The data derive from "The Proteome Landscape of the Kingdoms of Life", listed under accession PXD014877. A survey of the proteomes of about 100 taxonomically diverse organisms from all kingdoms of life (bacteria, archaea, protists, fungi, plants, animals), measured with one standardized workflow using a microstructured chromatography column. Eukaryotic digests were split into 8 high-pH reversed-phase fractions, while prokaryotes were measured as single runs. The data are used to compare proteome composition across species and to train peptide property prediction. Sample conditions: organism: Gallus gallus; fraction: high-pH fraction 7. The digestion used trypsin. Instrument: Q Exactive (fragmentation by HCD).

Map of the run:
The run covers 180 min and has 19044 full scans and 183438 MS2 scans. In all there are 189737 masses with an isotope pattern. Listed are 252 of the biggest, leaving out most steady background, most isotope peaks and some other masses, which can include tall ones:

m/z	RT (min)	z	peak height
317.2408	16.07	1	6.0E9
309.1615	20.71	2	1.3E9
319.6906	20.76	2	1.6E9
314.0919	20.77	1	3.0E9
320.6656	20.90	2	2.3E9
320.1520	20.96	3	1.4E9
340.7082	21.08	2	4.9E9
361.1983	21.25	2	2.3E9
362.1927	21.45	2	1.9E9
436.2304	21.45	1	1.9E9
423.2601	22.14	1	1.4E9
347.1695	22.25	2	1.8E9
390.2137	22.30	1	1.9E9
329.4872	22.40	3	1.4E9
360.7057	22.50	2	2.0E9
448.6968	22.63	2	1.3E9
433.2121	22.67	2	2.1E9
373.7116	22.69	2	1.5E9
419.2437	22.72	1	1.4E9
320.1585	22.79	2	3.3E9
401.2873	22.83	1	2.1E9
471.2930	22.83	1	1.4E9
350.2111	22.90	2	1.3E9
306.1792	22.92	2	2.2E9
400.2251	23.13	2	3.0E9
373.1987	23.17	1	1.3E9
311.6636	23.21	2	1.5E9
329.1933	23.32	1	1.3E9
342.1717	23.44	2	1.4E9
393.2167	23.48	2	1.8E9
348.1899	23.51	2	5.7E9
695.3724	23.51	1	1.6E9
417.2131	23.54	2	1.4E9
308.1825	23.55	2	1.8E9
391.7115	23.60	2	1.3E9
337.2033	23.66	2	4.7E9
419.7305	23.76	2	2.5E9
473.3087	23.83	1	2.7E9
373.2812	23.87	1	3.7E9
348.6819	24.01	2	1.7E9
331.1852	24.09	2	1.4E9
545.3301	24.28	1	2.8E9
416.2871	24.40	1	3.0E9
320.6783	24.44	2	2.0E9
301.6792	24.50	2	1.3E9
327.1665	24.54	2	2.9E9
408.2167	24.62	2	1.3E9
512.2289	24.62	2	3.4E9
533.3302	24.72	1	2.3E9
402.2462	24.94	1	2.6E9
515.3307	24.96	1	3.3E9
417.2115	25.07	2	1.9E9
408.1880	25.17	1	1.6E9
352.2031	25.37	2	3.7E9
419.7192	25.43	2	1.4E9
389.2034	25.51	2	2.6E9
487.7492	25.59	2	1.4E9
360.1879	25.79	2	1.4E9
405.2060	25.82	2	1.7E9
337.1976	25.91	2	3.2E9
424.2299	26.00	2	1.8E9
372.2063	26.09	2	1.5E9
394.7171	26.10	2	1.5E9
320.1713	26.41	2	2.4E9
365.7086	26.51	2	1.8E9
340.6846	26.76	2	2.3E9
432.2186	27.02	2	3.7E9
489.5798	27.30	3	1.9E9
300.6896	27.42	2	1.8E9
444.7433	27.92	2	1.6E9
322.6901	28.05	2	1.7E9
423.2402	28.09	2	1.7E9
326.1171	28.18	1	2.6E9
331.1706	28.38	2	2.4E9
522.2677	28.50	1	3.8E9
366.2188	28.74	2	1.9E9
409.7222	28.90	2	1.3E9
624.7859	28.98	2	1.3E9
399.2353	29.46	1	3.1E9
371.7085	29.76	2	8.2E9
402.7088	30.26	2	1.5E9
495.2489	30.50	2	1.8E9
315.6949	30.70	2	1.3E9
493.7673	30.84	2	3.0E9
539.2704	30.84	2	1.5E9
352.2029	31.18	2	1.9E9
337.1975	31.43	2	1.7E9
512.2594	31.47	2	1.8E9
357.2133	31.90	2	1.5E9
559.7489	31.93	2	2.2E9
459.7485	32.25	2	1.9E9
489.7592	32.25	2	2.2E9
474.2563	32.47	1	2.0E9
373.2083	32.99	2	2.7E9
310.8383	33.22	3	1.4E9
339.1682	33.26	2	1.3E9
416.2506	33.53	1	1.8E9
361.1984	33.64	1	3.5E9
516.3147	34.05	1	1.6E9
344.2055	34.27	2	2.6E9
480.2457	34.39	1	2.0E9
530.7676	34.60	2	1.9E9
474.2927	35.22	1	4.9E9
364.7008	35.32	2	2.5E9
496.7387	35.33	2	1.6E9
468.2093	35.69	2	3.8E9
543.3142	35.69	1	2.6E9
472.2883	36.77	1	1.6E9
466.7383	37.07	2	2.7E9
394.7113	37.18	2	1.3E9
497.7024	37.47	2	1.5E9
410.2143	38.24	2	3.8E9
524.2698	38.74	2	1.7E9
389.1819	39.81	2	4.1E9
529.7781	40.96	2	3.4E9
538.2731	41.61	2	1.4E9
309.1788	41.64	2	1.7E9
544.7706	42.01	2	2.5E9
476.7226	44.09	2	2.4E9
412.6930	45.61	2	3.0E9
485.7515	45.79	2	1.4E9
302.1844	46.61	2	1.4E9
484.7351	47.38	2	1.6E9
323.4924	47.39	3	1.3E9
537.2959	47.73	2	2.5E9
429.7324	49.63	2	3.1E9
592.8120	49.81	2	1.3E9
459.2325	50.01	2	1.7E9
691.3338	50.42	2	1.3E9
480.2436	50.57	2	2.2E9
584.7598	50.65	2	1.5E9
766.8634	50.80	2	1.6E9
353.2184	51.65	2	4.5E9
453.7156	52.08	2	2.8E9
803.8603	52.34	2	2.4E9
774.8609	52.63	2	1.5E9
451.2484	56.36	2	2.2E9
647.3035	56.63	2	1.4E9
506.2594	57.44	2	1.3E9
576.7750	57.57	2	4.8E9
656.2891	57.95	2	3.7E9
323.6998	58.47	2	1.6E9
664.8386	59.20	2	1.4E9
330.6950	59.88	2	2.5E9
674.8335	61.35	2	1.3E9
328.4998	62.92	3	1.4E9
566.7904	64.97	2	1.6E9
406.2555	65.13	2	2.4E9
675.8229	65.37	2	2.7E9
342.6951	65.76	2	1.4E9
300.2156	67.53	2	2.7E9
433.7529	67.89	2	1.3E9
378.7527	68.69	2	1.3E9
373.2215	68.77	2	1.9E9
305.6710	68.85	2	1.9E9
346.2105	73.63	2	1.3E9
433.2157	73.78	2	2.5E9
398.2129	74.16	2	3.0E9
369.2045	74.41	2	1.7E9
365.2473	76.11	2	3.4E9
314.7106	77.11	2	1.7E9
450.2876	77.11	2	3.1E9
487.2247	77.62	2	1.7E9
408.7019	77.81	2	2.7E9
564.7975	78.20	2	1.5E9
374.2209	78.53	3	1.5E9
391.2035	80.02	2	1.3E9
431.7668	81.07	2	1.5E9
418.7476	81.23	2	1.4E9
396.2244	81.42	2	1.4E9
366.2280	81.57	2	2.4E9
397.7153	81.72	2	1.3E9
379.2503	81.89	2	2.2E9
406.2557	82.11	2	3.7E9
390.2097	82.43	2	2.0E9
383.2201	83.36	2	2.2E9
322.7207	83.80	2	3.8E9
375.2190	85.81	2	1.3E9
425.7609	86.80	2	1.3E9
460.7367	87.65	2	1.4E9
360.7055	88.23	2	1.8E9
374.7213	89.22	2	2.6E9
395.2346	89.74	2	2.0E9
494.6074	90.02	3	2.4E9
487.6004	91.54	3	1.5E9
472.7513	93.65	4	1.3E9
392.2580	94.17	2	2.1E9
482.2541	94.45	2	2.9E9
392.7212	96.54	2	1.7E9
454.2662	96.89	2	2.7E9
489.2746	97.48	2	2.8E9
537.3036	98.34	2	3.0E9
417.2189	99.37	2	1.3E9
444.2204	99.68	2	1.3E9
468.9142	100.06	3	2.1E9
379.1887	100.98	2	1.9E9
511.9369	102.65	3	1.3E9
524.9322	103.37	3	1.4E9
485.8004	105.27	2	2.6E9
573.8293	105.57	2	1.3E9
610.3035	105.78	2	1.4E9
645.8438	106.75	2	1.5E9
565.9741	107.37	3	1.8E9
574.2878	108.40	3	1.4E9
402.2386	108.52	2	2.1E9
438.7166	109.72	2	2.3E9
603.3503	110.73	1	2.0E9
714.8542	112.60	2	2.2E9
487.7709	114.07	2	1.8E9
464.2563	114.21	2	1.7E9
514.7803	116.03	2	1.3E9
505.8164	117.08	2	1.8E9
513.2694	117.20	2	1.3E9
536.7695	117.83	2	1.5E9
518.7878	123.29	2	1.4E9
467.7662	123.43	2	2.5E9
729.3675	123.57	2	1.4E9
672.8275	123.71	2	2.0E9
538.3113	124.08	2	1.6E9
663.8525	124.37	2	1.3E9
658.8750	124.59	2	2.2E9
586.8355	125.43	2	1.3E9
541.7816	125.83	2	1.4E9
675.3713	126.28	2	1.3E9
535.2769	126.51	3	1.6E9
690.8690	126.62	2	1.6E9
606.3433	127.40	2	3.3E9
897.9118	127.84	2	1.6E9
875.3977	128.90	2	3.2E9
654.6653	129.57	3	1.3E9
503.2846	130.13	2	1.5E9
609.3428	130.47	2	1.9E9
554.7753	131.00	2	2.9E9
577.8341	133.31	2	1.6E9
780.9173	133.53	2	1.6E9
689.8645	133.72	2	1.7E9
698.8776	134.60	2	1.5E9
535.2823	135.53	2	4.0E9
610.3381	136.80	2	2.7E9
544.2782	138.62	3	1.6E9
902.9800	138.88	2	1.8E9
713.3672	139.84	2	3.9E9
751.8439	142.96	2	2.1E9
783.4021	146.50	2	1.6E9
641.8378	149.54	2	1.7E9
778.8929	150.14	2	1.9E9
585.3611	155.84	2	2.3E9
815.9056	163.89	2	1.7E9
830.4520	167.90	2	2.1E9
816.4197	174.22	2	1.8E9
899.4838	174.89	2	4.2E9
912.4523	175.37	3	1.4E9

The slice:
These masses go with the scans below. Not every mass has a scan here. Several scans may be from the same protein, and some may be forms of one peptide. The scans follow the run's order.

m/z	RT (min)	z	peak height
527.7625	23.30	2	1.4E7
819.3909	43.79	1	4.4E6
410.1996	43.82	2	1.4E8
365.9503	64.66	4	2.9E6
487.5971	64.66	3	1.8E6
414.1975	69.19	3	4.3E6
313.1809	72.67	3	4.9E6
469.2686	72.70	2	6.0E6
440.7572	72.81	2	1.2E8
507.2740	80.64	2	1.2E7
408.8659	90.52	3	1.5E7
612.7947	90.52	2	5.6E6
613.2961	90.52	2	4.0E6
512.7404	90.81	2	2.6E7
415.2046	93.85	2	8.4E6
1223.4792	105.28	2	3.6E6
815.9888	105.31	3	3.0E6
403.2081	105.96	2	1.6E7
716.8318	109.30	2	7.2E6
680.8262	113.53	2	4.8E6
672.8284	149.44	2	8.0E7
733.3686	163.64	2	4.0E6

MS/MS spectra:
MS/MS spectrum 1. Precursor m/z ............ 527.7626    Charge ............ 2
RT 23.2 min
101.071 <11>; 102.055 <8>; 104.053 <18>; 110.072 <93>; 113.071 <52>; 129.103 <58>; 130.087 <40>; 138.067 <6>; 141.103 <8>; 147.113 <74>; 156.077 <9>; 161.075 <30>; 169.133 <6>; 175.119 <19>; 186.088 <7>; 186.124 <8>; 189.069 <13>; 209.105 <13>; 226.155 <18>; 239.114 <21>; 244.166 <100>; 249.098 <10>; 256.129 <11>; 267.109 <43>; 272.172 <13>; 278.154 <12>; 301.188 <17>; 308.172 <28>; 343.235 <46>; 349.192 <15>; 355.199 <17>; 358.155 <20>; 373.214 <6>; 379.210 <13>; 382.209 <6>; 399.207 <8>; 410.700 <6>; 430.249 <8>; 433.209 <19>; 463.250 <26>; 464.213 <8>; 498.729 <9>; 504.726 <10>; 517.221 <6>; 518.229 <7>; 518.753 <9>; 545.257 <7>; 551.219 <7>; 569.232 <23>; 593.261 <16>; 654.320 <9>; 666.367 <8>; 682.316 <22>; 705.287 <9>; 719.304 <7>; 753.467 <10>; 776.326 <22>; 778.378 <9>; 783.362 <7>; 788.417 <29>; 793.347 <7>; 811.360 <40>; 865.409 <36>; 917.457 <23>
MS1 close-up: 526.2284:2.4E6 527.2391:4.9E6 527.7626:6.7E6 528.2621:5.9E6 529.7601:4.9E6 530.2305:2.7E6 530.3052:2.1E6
Fragment ions: [(147.11, "y1 +K"), (244.17, "y2 +P"), (788.42, "y7"), (917.46, "y8 +E"), (267.11, "b2 +HE"), (569.23, "b5 +SSQ"), (682.32, "b6 +I"), (811.36, "b7 +E"), (129.10, "y1-H2O"), (130.09, "y1-NH3"), (226.16, "y2-H2O"), (355.20, "y3-H2O"), (249.10, "b2-H2O"), (551.22, "b5-H2O"), (793.35, "b7-H2O"), (239.11, "a2"), (654.32, "a6"), (783.36, "a7"), (518.75, "p-H2O++"), (101.07, "immonium Q"), (102.06, "immonium E"), (110.07, "immonium H")]
Peptide call: HESSQIEPK
Assignment confidence: near certain, 99%
Protein: Nipped-B protein (LOC427025, A0A8V0YME5)

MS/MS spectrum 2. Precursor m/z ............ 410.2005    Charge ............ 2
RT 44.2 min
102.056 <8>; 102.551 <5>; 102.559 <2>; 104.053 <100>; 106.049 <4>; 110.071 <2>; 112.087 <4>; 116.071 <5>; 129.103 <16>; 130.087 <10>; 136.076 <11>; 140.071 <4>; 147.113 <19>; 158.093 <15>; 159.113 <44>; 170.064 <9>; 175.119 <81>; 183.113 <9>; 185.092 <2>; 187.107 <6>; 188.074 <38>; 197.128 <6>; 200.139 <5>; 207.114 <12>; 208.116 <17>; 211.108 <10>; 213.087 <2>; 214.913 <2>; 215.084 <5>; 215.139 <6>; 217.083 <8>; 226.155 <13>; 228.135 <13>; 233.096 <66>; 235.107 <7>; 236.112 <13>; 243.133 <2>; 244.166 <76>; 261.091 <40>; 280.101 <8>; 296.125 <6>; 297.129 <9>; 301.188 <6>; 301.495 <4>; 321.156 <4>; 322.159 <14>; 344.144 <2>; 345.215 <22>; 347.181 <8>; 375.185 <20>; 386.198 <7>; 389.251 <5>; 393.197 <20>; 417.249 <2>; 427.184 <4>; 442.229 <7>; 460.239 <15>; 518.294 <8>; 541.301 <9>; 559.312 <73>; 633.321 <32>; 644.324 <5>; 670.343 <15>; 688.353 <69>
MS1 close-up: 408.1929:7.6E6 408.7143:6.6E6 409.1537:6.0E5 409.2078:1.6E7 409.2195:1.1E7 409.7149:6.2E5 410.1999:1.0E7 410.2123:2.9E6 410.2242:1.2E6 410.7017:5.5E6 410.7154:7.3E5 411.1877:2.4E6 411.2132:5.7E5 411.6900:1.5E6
Fragment ions: [(147.11, "y1 +K"), (244.17, "y2 +P"), (345.22, "y3 +T"), (460.24, "y4 +D"), (559.31, "y5 +V"), (688.35, "y6 +E"), (261.09, "b2 +ME"), (129.10, "y1-H2O"), (130.09, "y1-NH3"), (226.16, "y2-H2O"), (442.23, "y4-H2O"), (541.30, "y5-H2O"), (670.34, "y6-H2O"), (233.10, "a2"), (217.08, "int DT"), (344.14, "int EVD"), (102.06, "immonium E"), (104.05, "immonium M")]
Peptide call: MEVDTPK
Assignment confidence: near certain, 98%
Protein: GTP-binding protein 4 (GTPBP4, A0A8V0XI23)

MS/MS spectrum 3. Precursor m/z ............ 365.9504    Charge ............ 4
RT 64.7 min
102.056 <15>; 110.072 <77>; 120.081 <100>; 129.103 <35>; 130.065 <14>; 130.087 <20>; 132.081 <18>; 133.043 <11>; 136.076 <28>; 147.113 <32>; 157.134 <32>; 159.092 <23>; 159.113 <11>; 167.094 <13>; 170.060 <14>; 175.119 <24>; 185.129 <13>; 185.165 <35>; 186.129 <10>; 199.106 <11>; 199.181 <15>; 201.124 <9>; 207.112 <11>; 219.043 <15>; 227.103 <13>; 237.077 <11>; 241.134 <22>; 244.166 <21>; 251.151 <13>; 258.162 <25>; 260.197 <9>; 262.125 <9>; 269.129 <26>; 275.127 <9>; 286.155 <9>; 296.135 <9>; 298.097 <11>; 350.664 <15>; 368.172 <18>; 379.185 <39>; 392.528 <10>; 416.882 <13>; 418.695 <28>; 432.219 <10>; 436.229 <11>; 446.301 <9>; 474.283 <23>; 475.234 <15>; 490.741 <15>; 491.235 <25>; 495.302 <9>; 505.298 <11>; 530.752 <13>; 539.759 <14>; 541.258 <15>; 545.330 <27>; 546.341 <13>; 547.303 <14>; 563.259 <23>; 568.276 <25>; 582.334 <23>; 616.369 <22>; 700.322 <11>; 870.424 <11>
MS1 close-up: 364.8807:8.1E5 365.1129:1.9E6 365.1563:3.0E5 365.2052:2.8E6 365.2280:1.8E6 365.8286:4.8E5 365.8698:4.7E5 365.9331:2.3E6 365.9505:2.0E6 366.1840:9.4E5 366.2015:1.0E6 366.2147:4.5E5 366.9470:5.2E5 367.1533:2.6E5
Fragment ions: [(175.12, "y1 +R"), (432.22, "y3 +QE"), (563.26, "y4 +M"), (700.32, "y5 +H"), (350.66, "y5++"), (870.42, "y7 +GI"), (568.28, "y9++ +HQ"), (379.19, "y9+++"), (416.88, "y10+++ +L"), (286.16, "y2-H2O"), (490.74, "y8-H2O++"), (491.24, "y8-NH3++"), (185.17, "a2"), (436.23, "int LHQG"), (102.06, "immonium E"), (110.07, "immonium H")]
Peptide call: LVLHQGIHMQER
Assignment confidence: near certain, 99%
Protein: Zinc finger protein 212 (ZNF212, A0A8V1AFJ1)

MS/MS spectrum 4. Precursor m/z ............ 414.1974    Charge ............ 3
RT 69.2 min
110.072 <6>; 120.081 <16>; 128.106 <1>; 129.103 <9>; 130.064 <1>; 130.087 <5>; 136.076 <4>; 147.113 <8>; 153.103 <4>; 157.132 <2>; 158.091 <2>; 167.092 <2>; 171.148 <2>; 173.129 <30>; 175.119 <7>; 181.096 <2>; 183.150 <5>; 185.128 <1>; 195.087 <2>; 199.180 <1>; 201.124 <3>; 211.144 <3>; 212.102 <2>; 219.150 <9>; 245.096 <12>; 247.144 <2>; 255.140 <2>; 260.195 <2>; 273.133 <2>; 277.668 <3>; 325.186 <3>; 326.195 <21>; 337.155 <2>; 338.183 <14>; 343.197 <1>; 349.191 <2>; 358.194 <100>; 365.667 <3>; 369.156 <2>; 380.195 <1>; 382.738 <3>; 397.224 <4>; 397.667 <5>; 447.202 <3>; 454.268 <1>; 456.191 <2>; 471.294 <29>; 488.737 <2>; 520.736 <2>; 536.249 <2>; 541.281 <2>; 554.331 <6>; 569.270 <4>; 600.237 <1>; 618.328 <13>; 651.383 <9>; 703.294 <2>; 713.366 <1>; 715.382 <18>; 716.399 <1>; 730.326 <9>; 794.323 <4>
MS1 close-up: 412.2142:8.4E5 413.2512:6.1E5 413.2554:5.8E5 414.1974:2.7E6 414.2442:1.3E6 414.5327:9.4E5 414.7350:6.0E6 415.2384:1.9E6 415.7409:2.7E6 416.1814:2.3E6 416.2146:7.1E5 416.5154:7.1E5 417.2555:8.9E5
Fragment ions: [(175.12, "y1 +R"), (338.18, "y2 +Y"), (369.16, "y5++ +HM[+15.9949]D"), (794.32, "y6 +G"), (397.67, "y6++"), (447.20, "y7++ +V"), (520.74, "y8++ +F"), (201.12, "b2 +SL"), (158.09, "y1-NH3"), (536.25, "y4-CH4SO"), (337.16, "y5-CH4SO++"), (730.33, "y6-CH4SO"), (365.67, "y6-CH4SO++"), (488.74, "y8-CH4SO++"), (173.13, "a2"), (110.07, "immonium H"), (120.08, "immonium F"), (136.08, "immonium Y")]
Peptide call: SLFVGHM[+15.9949]DYR
Assignment confidence: near certain, 99%
Protein: GTP-binding protein 4 (GTPBP4, A0A8V0XI23)

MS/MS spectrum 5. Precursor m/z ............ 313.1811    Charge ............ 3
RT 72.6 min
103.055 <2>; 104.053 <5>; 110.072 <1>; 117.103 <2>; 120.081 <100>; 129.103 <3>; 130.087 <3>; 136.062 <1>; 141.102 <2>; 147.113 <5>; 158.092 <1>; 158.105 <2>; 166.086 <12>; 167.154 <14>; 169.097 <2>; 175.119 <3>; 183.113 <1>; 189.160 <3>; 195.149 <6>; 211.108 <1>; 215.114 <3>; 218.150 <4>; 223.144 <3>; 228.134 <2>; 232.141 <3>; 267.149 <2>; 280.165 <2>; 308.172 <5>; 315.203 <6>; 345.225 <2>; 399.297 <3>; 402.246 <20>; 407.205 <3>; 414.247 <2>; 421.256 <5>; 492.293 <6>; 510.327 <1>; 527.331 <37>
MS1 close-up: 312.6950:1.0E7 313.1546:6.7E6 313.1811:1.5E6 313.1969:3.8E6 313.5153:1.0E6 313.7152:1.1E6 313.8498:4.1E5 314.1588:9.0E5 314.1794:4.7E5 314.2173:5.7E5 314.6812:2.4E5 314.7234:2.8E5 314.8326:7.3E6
Fragment ions: [(147.11, "y1 +K"), (218.15, "y2 +A"), (315.20, "y3 +P"), (158.11, "y3++"), (308.17, "b2 +[+57.0215]-LH"), (421.26, "b3 +L"), (492.29, "b4 +A"), (129.10, "y1-H2O"), (130.09, "y1-NH3"), (215.11, "y4-NH3++"), (104.05, "immonium M"), (110.07, "immonium H")]
Peptide call: [+57.0215]-LHLAMPAK
Assignment confidence: toss-up, 45%
Alternatives: LH[+57.0215]LAMPAK - long shot, 30%; something unlisted - long shot, 25%
The fragments leave the site open.
Protein: GTP-binding protein 4 (GTPBP4, A0A8V0XI23), if the peptide is right

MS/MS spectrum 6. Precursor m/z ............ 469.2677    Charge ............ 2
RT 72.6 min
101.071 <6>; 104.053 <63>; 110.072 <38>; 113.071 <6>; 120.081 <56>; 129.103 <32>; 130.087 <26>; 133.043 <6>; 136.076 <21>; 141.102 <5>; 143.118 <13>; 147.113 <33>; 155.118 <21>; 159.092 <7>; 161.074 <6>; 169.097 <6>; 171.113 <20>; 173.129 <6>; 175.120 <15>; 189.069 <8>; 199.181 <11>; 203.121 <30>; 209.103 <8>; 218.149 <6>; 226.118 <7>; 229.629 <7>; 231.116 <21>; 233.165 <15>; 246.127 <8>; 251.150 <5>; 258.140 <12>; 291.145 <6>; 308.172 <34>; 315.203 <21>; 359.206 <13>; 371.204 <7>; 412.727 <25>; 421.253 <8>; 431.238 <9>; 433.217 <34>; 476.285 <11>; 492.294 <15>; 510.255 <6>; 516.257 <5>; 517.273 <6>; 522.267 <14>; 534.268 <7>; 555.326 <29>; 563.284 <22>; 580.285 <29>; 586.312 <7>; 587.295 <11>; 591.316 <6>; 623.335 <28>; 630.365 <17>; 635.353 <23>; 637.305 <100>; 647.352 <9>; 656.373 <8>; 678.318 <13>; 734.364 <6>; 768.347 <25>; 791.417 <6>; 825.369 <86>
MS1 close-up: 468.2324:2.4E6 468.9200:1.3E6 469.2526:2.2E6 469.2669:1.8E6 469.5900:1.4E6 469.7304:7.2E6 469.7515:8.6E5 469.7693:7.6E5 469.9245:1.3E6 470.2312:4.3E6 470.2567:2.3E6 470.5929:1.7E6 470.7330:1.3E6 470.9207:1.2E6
Fragment ions: [(147.11, "y1 +K"), (218.15, "y2 +A"), (315.20, "y3 +P"), (630.37, "y6 +LAM"), (412.73, "y7++ +H[+57.0215]"), (308.17, "b2 +LH[+57.0215]"), (421.25, "b3 +L"), (492.29, "b4 +A"), (623.34, "b5 +M"), (791.42, "b7 +PA"), (129.10, "y1-H2O"), (130.09, "y1-NH3"), (104.05, "immonium M"), (110.07, "immonium H")]
Peptide call: LH[+57.0215]LAMPAK
Assignment confidence: likely, 75%
Alternatives: something unlisted - long shot, 25%
Protein: GTP-binding protein 4 (GTPBP4, A0A8V0XI23), if the peptide is right

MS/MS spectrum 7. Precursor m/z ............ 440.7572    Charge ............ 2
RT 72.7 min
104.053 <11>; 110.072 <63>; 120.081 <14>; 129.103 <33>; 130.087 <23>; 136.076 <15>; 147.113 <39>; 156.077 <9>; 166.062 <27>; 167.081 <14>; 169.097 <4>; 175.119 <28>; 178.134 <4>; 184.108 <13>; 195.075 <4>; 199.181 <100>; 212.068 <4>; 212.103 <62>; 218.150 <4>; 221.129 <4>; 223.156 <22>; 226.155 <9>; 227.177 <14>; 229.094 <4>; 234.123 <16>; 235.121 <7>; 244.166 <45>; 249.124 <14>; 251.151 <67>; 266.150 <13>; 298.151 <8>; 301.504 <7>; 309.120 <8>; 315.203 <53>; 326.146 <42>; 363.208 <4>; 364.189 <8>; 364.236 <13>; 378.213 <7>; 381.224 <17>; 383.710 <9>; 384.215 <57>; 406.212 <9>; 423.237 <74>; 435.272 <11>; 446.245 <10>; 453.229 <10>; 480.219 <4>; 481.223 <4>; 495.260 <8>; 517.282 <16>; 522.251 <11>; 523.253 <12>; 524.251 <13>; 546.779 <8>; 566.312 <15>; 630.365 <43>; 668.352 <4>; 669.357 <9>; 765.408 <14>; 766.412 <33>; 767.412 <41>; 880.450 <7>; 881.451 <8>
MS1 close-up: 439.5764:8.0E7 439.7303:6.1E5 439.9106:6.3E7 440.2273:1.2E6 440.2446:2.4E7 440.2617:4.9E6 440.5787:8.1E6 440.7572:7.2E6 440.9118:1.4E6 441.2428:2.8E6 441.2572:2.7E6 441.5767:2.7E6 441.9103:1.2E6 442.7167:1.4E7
Fragment ions: [(147.11, "y1 +K"), (218.15, "y2 +A"), (315.20, "y3 +P"), (446.25, "y4 +M"), (517.28, "y5 +A"), (630.37, "y6 +L"), (384.22, "y7++ +H"), (251.15, "b2 +LH"), (364.24, "b3 +L"), (435.27, "b4 +A"), (566.31, "b5 +M"), (129.10, "y1-H2O"), (130.09, "y1-NH3"), (223.16, "a2"), (453.23, "int HLAM"), (104.05, "immonium M"), (110.07, "immonium H")]
Peptide call: LHLAMPAK
Assignment confidence: near certain, 99%
Protein: GTP-binding protein 4 (GTPBP4, A0A8V0XI23)

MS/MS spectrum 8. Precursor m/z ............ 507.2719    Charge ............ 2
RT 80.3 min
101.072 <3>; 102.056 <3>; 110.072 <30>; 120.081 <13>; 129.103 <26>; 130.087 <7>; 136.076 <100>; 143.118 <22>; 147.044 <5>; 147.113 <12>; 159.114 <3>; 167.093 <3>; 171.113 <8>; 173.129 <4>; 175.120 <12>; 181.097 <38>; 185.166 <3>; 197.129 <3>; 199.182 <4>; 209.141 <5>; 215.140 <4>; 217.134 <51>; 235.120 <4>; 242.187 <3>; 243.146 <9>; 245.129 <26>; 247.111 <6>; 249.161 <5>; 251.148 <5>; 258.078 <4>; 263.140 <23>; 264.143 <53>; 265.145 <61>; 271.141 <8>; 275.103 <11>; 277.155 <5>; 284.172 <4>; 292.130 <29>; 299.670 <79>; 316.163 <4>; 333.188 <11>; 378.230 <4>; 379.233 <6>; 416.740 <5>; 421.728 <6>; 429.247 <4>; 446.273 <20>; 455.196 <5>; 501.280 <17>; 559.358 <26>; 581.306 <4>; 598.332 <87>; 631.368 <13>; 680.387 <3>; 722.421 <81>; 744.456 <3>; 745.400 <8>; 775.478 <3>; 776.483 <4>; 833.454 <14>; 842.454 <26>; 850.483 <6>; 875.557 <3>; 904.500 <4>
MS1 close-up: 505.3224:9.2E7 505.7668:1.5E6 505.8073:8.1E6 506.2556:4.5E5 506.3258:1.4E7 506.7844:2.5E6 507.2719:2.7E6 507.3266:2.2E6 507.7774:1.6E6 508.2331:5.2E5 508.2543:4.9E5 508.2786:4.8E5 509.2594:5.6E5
Fragment ions: [(175.12, "y1 +R"), (333.19, "y3 +TG"), (446.27, "y4 +I"), (559.36, "y5 +L"), (722.42, "y6 +Y"), (850.48, "y7 +Q"), (292.13, "b2 +YQ"), (455.20, "b3 +Y"), (316.16, "y3-NH3"), (429.25, "y4-NH3"), (833.45, "y7-NH3"), (416.74, "y7-H2O++"), (275.10, "b2-NH3"), (101.07, "immonium Q"), (136.08, "immonium Y")]
Peptide call: YQYLITGR
Assignment confidence: very likely, 90%
Alternatives: YQYLLTGR - long shot, 5%
The sequence fits with Ile and with Leu.
Protein: Metalloproteinase inhibitor 3 (TIMP3, P26652)

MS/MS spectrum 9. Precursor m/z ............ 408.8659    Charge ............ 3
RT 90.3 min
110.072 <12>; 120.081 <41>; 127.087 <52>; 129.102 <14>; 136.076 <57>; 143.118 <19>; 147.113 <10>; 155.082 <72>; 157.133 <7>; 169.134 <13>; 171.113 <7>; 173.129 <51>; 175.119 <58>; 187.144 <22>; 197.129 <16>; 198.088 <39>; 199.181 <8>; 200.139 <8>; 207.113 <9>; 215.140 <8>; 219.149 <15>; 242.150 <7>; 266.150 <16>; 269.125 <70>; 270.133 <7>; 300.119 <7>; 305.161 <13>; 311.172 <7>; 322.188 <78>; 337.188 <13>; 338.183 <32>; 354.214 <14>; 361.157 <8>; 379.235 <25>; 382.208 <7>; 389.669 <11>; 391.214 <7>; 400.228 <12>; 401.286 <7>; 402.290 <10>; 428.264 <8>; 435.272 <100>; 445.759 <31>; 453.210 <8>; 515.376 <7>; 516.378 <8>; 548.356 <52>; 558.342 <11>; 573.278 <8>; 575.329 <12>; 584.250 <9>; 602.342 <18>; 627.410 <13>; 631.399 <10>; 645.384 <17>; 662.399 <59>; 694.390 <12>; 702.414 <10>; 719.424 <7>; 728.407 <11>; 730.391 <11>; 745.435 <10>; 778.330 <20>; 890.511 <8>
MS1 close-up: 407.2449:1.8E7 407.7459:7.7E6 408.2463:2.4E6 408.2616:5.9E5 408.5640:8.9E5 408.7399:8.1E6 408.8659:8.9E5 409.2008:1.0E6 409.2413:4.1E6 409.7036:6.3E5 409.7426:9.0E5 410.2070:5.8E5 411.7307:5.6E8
Against scan 4, the neutral mass is about 15.99 Da lighter. Recurring here: scan 4's y1 and y2. Moved by the same mass, divided by the ion's charge: that scan's y5++ to 361.16, y6 to 778.33, y6++ to 389.67.
Fragment ions: [(175.12, "y1 +R"), (338.18, "y2 +Y"), (453.21, "y3 +D"), (584.25, "y4 +M"), (361.16, "y5++ +H"), (778.33, "y6 +G"), (389.67, "y6++"), (173.13, "a2"), (110.07, "immonium H"), (120.08, "immonium F"), (136.08, "immonium Y")]
Peptide call: SLFVGHMDYR
Assignment confidence: near certain, 99%
Protein: GTP-binding protein 4 (GTPBP4, A0A8V0XI23)

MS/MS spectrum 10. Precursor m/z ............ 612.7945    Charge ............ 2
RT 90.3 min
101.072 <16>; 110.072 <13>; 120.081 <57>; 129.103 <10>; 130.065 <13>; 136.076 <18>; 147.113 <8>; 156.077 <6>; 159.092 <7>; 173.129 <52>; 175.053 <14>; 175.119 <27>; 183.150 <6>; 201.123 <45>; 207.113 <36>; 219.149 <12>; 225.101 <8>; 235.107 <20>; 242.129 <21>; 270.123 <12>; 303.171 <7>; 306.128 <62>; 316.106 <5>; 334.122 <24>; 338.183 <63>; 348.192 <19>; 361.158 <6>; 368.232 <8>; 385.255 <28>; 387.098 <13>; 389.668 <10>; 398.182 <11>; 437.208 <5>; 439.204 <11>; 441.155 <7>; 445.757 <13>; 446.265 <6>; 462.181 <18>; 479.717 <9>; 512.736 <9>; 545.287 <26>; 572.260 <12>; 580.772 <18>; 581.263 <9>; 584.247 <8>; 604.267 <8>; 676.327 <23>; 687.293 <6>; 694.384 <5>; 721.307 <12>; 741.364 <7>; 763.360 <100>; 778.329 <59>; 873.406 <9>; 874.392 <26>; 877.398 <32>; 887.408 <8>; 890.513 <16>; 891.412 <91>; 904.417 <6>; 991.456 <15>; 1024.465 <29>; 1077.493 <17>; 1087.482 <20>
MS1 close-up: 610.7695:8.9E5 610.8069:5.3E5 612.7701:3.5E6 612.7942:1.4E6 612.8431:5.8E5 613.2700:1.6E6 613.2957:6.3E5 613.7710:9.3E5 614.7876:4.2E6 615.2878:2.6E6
Same neutral mass as scan 9, at another charge and at about the same time. Shared peaks include scan 9's y1, y2, y4, y5++, y6 and y6++.
Fragment ions: [(175.12, "y1 +R"), (338.18, "y2 +Y"), (584.25, "y4 +MD"), (721.31, "y5 +H"), (361.16, "y5++"), (778.33, "y6 +G"), (389.67, "y6++"), (877.40, "y7 +V"), (439.20, "y7++"), (1024.47, "y8 +F"), (512.74, "y8++"), (201.12, "b2 +SL"), (348.19, "b3 +F"), (887.41, "b8"), (173.13, "a2"), (441.16, "int GHMD"), (110.07, "immonium H"), (120.08, "immonium F"), (136.08, "immonium Y")]
Peptide call: SLFVGHMDYR
Assignment confidence: near certain, 99%
Protein: GTP-binding protein 4 (GTPBP4, A0A8V0XI23)
Likely also present: M[+15.9949]WQSMC[+57.0215]PLR (2+), giving b2 334.12, y3 385.26, b3 462.18, y4 545.29, y5 676.33, y6 763.36, y7 891.41, y8 1077.49

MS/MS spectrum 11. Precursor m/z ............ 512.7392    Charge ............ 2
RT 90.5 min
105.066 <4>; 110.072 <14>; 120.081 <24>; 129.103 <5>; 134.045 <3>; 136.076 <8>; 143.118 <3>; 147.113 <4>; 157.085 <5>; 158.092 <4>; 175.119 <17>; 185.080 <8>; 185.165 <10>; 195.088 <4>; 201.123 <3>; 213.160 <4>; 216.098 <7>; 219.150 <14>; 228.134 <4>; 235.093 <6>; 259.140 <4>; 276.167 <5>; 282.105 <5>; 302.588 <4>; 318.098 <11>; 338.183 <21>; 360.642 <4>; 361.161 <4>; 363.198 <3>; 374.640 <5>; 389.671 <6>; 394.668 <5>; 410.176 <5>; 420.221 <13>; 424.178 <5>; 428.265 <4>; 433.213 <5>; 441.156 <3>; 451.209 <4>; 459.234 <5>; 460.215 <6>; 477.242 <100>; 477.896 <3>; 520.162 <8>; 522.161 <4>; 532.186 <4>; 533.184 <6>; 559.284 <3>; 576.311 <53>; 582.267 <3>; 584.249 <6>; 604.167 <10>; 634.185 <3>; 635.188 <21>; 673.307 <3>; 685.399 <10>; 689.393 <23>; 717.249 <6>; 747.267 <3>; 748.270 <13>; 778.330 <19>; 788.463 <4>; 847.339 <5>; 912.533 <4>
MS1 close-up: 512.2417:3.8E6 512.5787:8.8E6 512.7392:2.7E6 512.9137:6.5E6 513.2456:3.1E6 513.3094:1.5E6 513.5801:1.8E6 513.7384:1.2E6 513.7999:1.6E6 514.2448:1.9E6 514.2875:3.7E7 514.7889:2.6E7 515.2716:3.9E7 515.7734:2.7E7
Against scan 10, the neutral mass is about 200.11 Da lighter. Recurring here: scan 10's y1, y2, y4, y5++, y6 and y6++.
Fragment ions: [(175.12, "y1 +R"), (338.18, "y2 +Y"), (584.25, "y4 +MD"), (361.16, "y5++ +H"), (778.33, "y6 +G"), (389.67, "y6++"), (158.09, "y1-NH3"), (219.15, "a2"), (276.17, "a3"), (441.16, "int GHMD"), (110.07, "immonium H"), (120.08, "immonium F"), (136.08, "immonium Y")]
Peptide call: FVGHMDYR
Assignment confidence: near certain, 99%
Protein: GTP-binding protein 4 (GTPBP4, A0A8V0XI23)

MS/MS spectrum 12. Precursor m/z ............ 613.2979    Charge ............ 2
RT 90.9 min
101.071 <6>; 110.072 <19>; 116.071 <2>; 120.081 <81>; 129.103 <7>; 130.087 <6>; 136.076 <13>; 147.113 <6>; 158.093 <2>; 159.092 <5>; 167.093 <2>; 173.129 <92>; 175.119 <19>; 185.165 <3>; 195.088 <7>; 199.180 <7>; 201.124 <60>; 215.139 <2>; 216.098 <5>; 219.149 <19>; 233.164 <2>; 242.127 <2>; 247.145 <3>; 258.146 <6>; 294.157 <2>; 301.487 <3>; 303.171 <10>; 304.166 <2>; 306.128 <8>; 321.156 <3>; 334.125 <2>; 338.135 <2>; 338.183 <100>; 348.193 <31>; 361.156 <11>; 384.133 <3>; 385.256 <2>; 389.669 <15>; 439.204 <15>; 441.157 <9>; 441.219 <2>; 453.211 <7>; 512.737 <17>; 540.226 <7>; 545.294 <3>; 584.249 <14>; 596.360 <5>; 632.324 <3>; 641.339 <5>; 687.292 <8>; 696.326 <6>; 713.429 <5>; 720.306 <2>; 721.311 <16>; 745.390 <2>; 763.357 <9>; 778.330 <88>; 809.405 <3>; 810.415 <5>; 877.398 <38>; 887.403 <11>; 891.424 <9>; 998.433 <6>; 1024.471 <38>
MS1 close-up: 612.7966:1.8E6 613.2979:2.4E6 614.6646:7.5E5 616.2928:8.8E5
Fragment ions: [(175.12, "y1 +R"), (338.18, "y2 +Y"), (453.21, "y3 +D"), (584.25, "y4 +M"), (721.31, "y5 +H"), (361.16, "y5++"), (778.33, "y6 +G"), (389.67, "y6++"), (877.40, "y7 +V"), (439.20, "y7++"), (1024.47, "y8 +F"), (512.74, "y8++"), (201.12, "b2 +SL"), (348.19, "b3 +F"), (641.34, "b6 +VGH"), (887.40, "b8 +MD"), (158.09, "y1-NH3"), (321.16, "y2-NH3"), (173.13, "a2"), (167.09, "int GH-CO"), (195.09, "int GH"), (219.15, "int FV-CO"), (247.15, "int FV"), (294.16, "int VGH"), (304.17, "int FVG"), (384.13, "int HMD"), (441.16, "int GHMD"), (110.07, "immonium H"), (120.08, "immonium F"), (136.08, "immonium Y")]
Peptide call: SLFVGHMDYR with an M+1 precursor
Assignment confidence: near certain, 99%
Protein: GTP-binding protein 4 (GTPBP4, A0A8V0XI23)

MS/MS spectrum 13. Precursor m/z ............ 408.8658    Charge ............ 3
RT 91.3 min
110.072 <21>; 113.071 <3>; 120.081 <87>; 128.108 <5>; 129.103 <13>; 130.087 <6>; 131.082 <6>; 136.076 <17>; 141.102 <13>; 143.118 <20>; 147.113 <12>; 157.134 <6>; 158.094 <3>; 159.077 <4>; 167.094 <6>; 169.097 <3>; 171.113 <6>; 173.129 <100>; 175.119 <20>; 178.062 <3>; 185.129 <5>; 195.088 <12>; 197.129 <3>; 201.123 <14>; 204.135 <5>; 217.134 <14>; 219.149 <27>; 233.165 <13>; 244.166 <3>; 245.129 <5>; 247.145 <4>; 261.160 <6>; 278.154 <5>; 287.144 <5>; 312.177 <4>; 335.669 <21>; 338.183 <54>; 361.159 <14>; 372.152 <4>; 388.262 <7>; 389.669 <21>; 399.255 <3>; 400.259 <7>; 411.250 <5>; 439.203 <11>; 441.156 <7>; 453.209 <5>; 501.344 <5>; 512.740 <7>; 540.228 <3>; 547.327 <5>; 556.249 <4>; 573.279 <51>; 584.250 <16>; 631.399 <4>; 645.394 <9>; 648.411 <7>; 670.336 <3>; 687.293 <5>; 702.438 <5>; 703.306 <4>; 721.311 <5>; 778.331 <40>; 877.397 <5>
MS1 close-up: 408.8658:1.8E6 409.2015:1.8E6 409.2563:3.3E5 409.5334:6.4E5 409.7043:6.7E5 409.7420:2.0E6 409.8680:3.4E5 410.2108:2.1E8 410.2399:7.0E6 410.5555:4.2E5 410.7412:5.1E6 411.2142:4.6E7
Same precursor as scan 9. Recurring here: scan 9's y1, y2, y3, y4, y5++, y6 and y6++.
Fragment ions: [(175.12, "y1 +R"), (338.18, "y2 +Y"), (453.21, "y3 +D"), (584.25, "y4 +M"), (721.31, "y5 +H"), (361.16, "y5++"), (778.33, "y6 +G"), (389.67, "y6++"), (877.40, "y7 +V"), (439.20, "y7++"), (512.74, "y8++ +F"), (201.12, "b2 +SL"), (158.09, "y1-NH3"), (703.31, "y5-H2O"), (173.13, "a2"), (167.09, "int GH-CO"), (195.09, "int GH"), (219.15, "int FV-CO"), (233.17, "int LF-CO"), (247.15, "int FV"), (261.16, "int LF"), (441.16, "int GHMD"), (110.07, "immonium H"), (120.08, "immonium F"), (136.08, "immonium Y")]
Peptide call: SLFVGHMDYR
Assignment confidence: near certain, 99%
Protein: GTP-binding protein 4 (GTPBP4, A0A8V0XI23)

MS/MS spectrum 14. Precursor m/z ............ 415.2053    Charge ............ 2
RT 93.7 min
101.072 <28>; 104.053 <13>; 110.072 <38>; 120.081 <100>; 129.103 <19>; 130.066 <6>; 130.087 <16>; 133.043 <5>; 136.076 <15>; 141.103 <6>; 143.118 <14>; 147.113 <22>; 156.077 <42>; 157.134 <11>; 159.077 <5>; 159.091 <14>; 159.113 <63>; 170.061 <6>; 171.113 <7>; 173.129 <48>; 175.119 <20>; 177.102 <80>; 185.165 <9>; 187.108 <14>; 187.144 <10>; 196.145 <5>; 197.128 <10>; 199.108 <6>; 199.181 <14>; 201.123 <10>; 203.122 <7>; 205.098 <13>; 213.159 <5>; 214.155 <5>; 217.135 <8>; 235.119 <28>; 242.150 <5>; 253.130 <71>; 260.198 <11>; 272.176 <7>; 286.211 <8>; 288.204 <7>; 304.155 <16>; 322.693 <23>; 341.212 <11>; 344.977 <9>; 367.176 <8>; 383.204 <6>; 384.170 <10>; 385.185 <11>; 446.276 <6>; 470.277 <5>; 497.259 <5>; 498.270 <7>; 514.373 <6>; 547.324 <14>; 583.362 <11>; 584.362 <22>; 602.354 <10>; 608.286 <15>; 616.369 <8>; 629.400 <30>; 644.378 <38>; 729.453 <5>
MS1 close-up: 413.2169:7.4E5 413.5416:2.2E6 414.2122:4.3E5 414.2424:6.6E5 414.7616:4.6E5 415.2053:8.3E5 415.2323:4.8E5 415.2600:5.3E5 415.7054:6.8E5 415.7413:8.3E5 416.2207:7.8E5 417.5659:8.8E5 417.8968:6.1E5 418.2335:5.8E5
Fragment ions: [(156.08, "y1 +H"), (253.13, "y2 +P"), (384.17, "y3 +M"), (497.26, "y4 +I"), (205.10, "b2 +GF"), (235.12, "y2-H2O"), (608.29, "y5-NH3"), (177.10, "a2"), (101.07, "immonium Q"), (104.05, "immonium M"), (110.07, "immonium H"), (120.08, "immonium F")]
Peptide call: GFQIMPH
Assignment confidence: near certain, 98%
Protein: Metalloproteinase inhibitor 3 (TIMP3, P26652)

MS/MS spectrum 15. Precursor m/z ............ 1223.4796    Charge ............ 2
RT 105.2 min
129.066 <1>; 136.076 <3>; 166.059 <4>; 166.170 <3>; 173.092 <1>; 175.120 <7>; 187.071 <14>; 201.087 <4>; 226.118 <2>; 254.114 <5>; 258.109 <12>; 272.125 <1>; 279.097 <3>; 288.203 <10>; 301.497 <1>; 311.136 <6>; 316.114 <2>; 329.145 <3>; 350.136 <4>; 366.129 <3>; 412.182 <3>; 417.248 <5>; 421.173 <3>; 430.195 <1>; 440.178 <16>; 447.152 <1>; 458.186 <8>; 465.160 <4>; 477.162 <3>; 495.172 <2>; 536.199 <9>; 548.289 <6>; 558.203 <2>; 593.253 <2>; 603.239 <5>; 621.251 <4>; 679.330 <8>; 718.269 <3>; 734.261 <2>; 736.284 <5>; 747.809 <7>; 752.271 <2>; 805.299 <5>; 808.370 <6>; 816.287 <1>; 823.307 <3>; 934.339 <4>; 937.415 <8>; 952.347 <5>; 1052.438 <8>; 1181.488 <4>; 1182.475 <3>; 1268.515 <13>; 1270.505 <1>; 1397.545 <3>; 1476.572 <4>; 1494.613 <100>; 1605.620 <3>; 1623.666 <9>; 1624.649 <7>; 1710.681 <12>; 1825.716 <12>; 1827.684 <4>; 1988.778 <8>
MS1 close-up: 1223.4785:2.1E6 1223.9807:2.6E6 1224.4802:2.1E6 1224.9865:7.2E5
Fragment ions: [(175.12, "y1 +R"), (288.20, "y2 +I"), (417.25, "y3 +E"), (548.29, "y4 +M"), (679.33, "y5 +M"), (808.37, "y6 +E"), (937.42, "y7 +E"), (1052.44, "y8 +D"), (1181.49, "y9 +E"), (1268.52, "y10 +S"), (1397.55, "y11 +E"), (1494.61, "y12 +P"), (747.81, "y12++"), (1623.67, "y13 +E"), (1710.68, "y14 +S"), (1825.72, "y15 +D"), (1988.78, "y16 +Y"), (201.09, "b2 +EA"), (272.13, "b3 +A"), (329.15, "b4 +G"), (458.19, "b5 +E"), (621.25, "b6 +Y"), (736.28, "b7 +D"), (823.31, "b8 +S"), (952.35, "b9 +E"), (1476.57, "y12-H2O"), (1605.62, "y13-H2O"), (254.11, "b3-H2O"), (311.14, "b4-H2O"), (440.18, "b5-H2O"), (603.24, "b6-H2O"), (718.27, "b7-H2O"), (805.30, "b8-H2O"), (934.34, "b9-H2O"), (173.09, "a2"), (430.20, "a5"), (593.25, "a6"), (129.07, "int AG"), (187.07, "int GE"), (258.11, "int AGE"), (279.10, "int YD"), (350.14, "int GEY"), (366.13, "int YDS"), (421.17, "int AGEY"), (465.16, "int GEYD"), (495.17, "int EYDS"), (558.20, "int PESED"), (136.08, "immonium Y")]
Peptide call: EAAGEYDSEPESEDEEMMEIR
Assignment confidence: near certain, 99%
Protein: GTP-binding protein 4 (GTPBP4, A0A8V0XI23)

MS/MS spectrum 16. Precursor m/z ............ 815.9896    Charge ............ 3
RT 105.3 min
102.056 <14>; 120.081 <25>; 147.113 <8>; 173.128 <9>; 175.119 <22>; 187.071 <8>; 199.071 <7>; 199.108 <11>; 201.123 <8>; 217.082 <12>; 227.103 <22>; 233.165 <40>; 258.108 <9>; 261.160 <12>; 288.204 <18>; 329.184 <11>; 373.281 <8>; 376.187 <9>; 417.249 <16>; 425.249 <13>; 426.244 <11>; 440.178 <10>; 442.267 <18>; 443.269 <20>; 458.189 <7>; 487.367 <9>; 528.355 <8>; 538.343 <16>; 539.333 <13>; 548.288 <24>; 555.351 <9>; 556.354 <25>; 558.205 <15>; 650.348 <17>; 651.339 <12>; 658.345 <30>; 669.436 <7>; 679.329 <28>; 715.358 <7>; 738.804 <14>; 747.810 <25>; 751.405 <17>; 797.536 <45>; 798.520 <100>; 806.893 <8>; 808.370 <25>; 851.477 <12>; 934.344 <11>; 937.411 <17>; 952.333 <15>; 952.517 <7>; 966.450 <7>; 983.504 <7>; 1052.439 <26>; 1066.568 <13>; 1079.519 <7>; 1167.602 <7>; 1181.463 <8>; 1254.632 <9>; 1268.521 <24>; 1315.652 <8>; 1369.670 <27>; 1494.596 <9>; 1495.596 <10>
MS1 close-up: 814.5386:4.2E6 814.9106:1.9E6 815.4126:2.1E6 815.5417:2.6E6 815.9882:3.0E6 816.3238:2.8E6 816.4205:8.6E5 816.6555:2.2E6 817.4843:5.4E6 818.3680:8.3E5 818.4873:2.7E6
Same neutral mass as scan 15, in a different charge state and at about the same time. Shared peaks include that scan's y4, y5, y6, y7, y8, y10, y12 and y12++.
Fragment ions: [(175.12, "y1 +R"), (288.20, "y2 +I"), (417.25, "y3 +E"), (548.29, "y4 +M"), (679.33, "y5 +M"), (808.37, "y6 +E"), (937.41, "y7 +E"), (1052.44, "y8 +D"), (1268.52, "y10 +SE"), (1494.60, "y12 +PE"), (747.81, "y12++"), (458.19, "b5"), (738.80, "y12-H2O++"), (440.18, "b5-H2O"), (934.34, "b9-H2O"), (102.06, "a1"), (258.11, "int AGE"), (558.21, "int PESED"), (1495.60, "y12 iso1")]
Peptide call: EAAGEYDSEPESEDEEMMEIR
Assignment confidence: near certain, 99%
Protein: GTP-binding protein 4 (GTPBP4, A0A8V0XI23)

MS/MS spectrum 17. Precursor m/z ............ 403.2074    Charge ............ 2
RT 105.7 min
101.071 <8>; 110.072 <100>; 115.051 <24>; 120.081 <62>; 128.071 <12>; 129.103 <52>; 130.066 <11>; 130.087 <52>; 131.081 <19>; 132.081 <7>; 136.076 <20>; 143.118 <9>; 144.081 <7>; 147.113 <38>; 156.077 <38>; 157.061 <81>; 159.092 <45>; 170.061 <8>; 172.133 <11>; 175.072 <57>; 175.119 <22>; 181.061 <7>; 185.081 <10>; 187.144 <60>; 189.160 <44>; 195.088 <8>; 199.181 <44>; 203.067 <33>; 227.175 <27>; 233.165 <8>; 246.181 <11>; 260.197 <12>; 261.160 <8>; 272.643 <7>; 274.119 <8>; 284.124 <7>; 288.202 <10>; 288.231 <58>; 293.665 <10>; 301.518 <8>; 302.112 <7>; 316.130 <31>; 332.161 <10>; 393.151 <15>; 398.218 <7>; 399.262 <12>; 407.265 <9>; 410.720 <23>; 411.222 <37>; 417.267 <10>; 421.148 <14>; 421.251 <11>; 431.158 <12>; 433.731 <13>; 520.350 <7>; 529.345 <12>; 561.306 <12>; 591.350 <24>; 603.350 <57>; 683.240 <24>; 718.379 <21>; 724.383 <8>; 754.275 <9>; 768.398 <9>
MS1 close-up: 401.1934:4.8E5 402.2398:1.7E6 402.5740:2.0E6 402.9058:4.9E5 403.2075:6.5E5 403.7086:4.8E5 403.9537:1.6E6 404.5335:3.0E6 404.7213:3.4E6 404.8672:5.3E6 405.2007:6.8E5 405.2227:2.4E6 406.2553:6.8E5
Fragment ions: none
Peptide call: not identified

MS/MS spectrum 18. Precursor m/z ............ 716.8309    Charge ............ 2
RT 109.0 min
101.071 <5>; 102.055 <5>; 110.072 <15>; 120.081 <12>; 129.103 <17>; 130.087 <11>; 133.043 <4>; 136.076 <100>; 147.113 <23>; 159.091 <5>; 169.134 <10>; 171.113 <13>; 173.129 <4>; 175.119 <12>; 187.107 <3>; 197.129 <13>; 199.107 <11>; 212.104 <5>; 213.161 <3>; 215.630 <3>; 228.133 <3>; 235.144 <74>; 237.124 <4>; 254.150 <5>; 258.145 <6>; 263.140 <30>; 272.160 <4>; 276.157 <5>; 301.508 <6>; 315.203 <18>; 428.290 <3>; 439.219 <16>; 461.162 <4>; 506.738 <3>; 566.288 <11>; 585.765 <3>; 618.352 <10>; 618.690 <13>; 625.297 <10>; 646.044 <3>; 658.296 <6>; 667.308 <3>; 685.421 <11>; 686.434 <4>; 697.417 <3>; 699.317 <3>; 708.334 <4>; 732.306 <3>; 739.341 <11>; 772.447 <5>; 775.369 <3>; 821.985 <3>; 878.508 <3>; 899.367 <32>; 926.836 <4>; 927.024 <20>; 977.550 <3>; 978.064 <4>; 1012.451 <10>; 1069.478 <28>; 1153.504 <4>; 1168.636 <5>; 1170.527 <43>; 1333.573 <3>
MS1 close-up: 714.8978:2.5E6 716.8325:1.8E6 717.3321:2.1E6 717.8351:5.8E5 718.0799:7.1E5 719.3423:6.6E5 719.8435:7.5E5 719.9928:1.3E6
Fragment ions: [(147.11, "y1 +K"), (276.16, "y2 +E"), (439.22, "y3 +Y"), (625.30, "y4 +W"), (739.34, "y5 +N"), (899.37, "y6 +C[+57.0215]"), (1012.45, "y7 +L"), (506.74, "y7++"), (1069.48, "y8 +G"), (1170.53, "y9 +T"), (585.77, "y9++"), (1333.57, "y10 +Y"), (667.31, "y10++"), (263.14, "b2 +VY"), (129.10, "y1-H2O"), (130.09, "y1-NH3"), (258.15, "y2-H2O"), (1153.50, "y9-NH3"), (658.30, "y10-H2O++"), (235.14, "a2"), (171.11, "int GL"), (254.15, "int TGL-H2O"), (272.16, "int TGL"), (461.16, "int C[+57.0215]NW"), (102.06, "immonium E"), (133.04, "immonium C(cam)"), (136.08, "immonium Y"), (159.09, "immonium W")]
Peptide call: VYTGLC[+57.0215]NWYEK
Assignment confidence: near certain, 99%
Protein: Metalloproteinase inhibitor 3 (TIMP3, P26652)

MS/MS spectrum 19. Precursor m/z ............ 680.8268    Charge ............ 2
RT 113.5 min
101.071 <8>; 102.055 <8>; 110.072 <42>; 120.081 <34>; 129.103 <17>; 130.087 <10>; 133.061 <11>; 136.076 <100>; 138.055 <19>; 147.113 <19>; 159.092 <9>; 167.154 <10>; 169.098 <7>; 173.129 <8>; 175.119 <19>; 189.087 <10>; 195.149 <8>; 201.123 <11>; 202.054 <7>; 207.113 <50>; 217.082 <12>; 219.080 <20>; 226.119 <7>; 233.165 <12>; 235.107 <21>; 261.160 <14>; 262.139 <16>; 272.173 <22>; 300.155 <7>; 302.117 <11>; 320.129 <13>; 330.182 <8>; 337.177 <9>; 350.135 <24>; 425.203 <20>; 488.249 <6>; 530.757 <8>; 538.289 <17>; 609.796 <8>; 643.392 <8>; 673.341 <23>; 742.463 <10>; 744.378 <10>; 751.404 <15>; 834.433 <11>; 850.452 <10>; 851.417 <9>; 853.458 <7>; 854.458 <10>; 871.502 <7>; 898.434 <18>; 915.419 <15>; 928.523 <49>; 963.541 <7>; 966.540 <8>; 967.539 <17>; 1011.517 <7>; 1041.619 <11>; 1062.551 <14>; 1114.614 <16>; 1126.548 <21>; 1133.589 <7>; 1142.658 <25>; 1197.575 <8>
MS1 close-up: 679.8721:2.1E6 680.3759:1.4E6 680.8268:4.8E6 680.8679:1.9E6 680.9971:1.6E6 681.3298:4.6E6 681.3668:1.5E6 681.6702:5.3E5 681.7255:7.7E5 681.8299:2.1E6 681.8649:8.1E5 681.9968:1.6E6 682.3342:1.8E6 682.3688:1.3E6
Fragment ions: [(147.11, "y1 +K"), (262.14, "y2 +D"), (425.20, "y3 +Y"), (538.29, "y4 +L"), (751.40, "y6 +NV"), (898.43, "y7 +M[+15.9949]"), (1011.52, "y8 +L"), (1126.55, "y9 +D"), (1197.58, "y10 +A"), (235.11, "b2 +YA"), (350.14, "b3 +D"), (129.10, "y1-H2O"), (130.09, "y1-NH3"), (834.43, "y7-CH4SO"), (1062.55, "y9-CH4SO"), (1133.59, "y10-CH4SO"), (207.11, "a2"), (300.16, "int ADL"), (136.08, "immonium Y")]
Peptide call: YADLM[+15.9949]NVLYDK
Assignment confidence: near certain, 99%
Protein: GTP-binding protein 4 (GTPBP4, A0A8V0XI23)

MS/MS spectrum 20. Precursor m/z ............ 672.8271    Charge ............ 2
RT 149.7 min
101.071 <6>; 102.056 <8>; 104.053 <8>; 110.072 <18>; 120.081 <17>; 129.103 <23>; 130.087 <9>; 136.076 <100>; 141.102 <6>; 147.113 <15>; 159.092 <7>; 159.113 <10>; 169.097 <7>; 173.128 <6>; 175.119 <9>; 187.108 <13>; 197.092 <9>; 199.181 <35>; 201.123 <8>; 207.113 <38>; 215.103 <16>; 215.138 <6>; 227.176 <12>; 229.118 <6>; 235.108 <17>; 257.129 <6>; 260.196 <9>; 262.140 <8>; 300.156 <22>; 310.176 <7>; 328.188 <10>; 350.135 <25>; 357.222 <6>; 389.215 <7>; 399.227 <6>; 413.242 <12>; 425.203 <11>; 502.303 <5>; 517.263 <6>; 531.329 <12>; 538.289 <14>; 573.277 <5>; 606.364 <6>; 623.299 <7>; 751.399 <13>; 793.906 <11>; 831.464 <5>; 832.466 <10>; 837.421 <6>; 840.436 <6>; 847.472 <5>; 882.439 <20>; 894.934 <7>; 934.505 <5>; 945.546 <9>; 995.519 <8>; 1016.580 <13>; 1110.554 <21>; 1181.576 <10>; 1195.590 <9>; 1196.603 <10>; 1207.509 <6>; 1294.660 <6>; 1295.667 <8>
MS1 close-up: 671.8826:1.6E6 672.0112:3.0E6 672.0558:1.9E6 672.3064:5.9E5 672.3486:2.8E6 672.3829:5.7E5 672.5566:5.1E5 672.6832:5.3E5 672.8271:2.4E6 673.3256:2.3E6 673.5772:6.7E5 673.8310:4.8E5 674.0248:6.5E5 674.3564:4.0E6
Compared with scan 19, this peptide measures about 16.00 Da lighter. Recurring here: scan 19's b2, b3, y1, y2, y3, y4 and y6. Shifted by that mass: that scan's y7 to 882.44, y8 to 995.52, y9 to 1110.55.
Fragment ions: [(147.11, "y1 +K"), (262.14, "y2 +D"), (425.20, "y3 +Y"), (538.29, "y4 +L"), (751.40, "y6 +NV"), (882.44, "y7 +M"), (995.52, "y8 +L"), (1110.55, "y9 +D"), (235.11, "b2 +YA"), (350.14, "b3 +D"), (129.10, "y1-H2O"), (130.09, "y1-NH3"), (310.18, "y5-H2O++"), (207.11, "a2"), (201.12, "int DL-CO"), (229.12, "int DL"), (300.16, "int ADL"), (104.05, "immonium M"), (136.08, "immonium Y")]
Peptide call: YADLMNVLYDK
Assignment confidence: near certain, 99%
Protein: GTP-binding protein 4 (GTPBP4, A0A8V0XI23)

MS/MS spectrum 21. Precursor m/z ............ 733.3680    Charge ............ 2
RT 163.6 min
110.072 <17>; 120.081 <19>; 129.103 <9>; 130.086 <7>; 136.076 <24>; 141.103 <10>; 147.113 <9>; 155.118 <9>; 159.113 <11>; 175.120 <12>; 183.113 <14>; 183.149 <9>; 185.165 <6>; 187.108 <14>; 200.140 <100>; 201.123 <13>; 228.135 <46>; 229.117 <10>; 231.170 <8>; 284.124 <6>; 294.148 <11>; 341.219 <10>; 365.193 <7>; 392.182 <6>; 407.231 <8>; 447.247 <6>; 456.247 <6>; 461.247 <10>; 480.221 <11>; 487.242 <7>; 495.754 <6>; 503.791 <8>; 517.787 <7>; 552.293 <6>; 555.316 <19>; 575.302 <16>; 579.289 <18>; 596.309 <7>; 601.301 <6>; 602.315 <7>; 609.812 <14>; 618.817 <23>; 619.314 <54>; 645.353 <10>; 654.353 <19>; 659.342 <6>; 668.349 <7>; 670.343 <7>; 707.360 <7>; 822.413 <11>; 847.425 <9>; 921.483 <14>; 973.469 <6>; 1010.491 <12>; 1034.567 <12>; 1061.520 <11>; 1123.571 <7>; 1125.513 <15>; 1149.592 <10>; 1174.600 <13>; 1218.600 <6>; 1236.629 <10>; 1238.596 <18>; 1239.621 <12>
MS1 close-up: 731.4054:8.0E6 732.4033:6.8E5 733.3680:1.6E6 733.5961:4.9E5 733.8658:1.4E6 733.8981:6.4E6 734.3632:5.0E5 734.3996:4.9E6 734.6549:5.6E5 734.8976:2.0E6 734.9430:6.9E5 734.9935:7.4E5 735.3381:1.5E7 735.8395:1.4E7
Fragment ions: [(147.11, "y1 +K"), (294.15, "y2 +M[+15.9949]"), (407.23, "y3 +I"), (1010.49, "y8"), (1125.51, "y9 +D"), (1238.60, "y10 +L"), (228.14, "b2 +NI"), (341.22, "b3 +L"), (456.25, "b4 +D"), (619.31, "b5 +Y"), (847.43, "b7 +ID"), (129.10, "y1-H2O"), (130.09, "y1-NH3"), (555.32, "y5-CH4SO"), (670.34, "y6-CH4SO"), (1061.52, "y9-CH4SO"), (1174.60, "y10-CH4SO"), (601.30, "b5-H2O"), (200.14, "a2"), (392.18, "int LDY"), (136.08, "immonium Y")]
Peptide call: NILDYIDPDIM[+15.9949]K
Assignment confidence: near certain, 99%
Protein: GTP-binding protein 4 (GTPBP4, A0A8V0XI23)

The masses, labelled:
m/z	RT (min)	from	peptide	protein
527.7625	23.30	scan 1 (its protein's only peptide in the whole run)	HESSQIEPK	Nipped-B protein (A0A8V0YME5) (rests on one peptide)
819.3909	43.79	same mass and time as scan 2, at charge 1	MEVDTPK	GTPBP4
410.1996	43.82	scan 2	MEVDTPK	GTPBP4
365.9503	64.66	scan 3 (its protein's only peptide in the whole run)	LVLHQGIHMQER	ZNF212 (rests on one peptide)
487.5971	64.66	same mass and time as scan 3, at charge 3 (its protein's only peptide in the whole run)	LVLHQGIHMQER	ZNF212 (rests on one peptide)
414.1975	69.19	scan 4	SLFVGHM[+15.9949]DYR	GTPBP4
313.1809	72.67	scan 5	[+57.0215]-LHLAMPAK (only a guess)	GTPBP4, if the peptide is right
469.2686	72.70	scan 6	LH[+57.0215]LAMPAK (uncertain)	GTPBP4, if the peptide is right
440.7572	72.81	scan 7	LHLAMPAK	GTPBP4
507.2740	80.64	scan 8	YQYLITGR	TIMP3
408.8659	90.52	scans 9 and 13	SLFVGHMDYR	GTPBP4
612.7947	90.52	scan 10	SLFVGHMDYR	GTPBP4
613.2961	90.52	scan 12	SLFVGHMDYR with an M+1 precursor	GTPBP4
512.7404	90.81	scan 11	FVGHMDYR	GTPBP4
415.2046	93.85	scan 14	GFQIMPH	TIMP3
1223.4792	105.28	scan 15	EAAGEYDSEPESEDEEMMEIR	GTPBP4
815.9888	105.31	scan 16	EAAGEYDSEPESEDEEMMEIR	GTPBP4
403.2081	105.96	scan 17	unknown	-
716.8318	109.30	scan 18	VYTGLC[+57.0215]NWYEK	TIMP3
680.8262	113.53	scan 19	YADLM[+15.9949]NVLYDK	GTPBP4
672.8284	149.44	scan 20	YADLMNVLYDK	GTPBP4
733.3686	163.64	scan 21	NILDYIDPDIM[+15.9949]K	GTPBP4

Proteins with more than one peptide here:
- Scans 2, 4, 7, 9, 10, 11, 12, 13, 15, 16, 19, 20 and 21: 7 peptides of GTP-binding protein 4 (GTPBP4, A0A8V0XI23). These scans cover residues 79-89, 204-213, 360-367, 388-394, 437-448 and 461-481 of its 723 residues. Scans 5 and 6 may belong here too.
- Scans 8, 14 and 18: 3 peptides of Metalloproteinase inhibitor 3 (TIMP3, P26652). These scans cover residues 73-79, 101-108 and 114-124 of its 212 residues.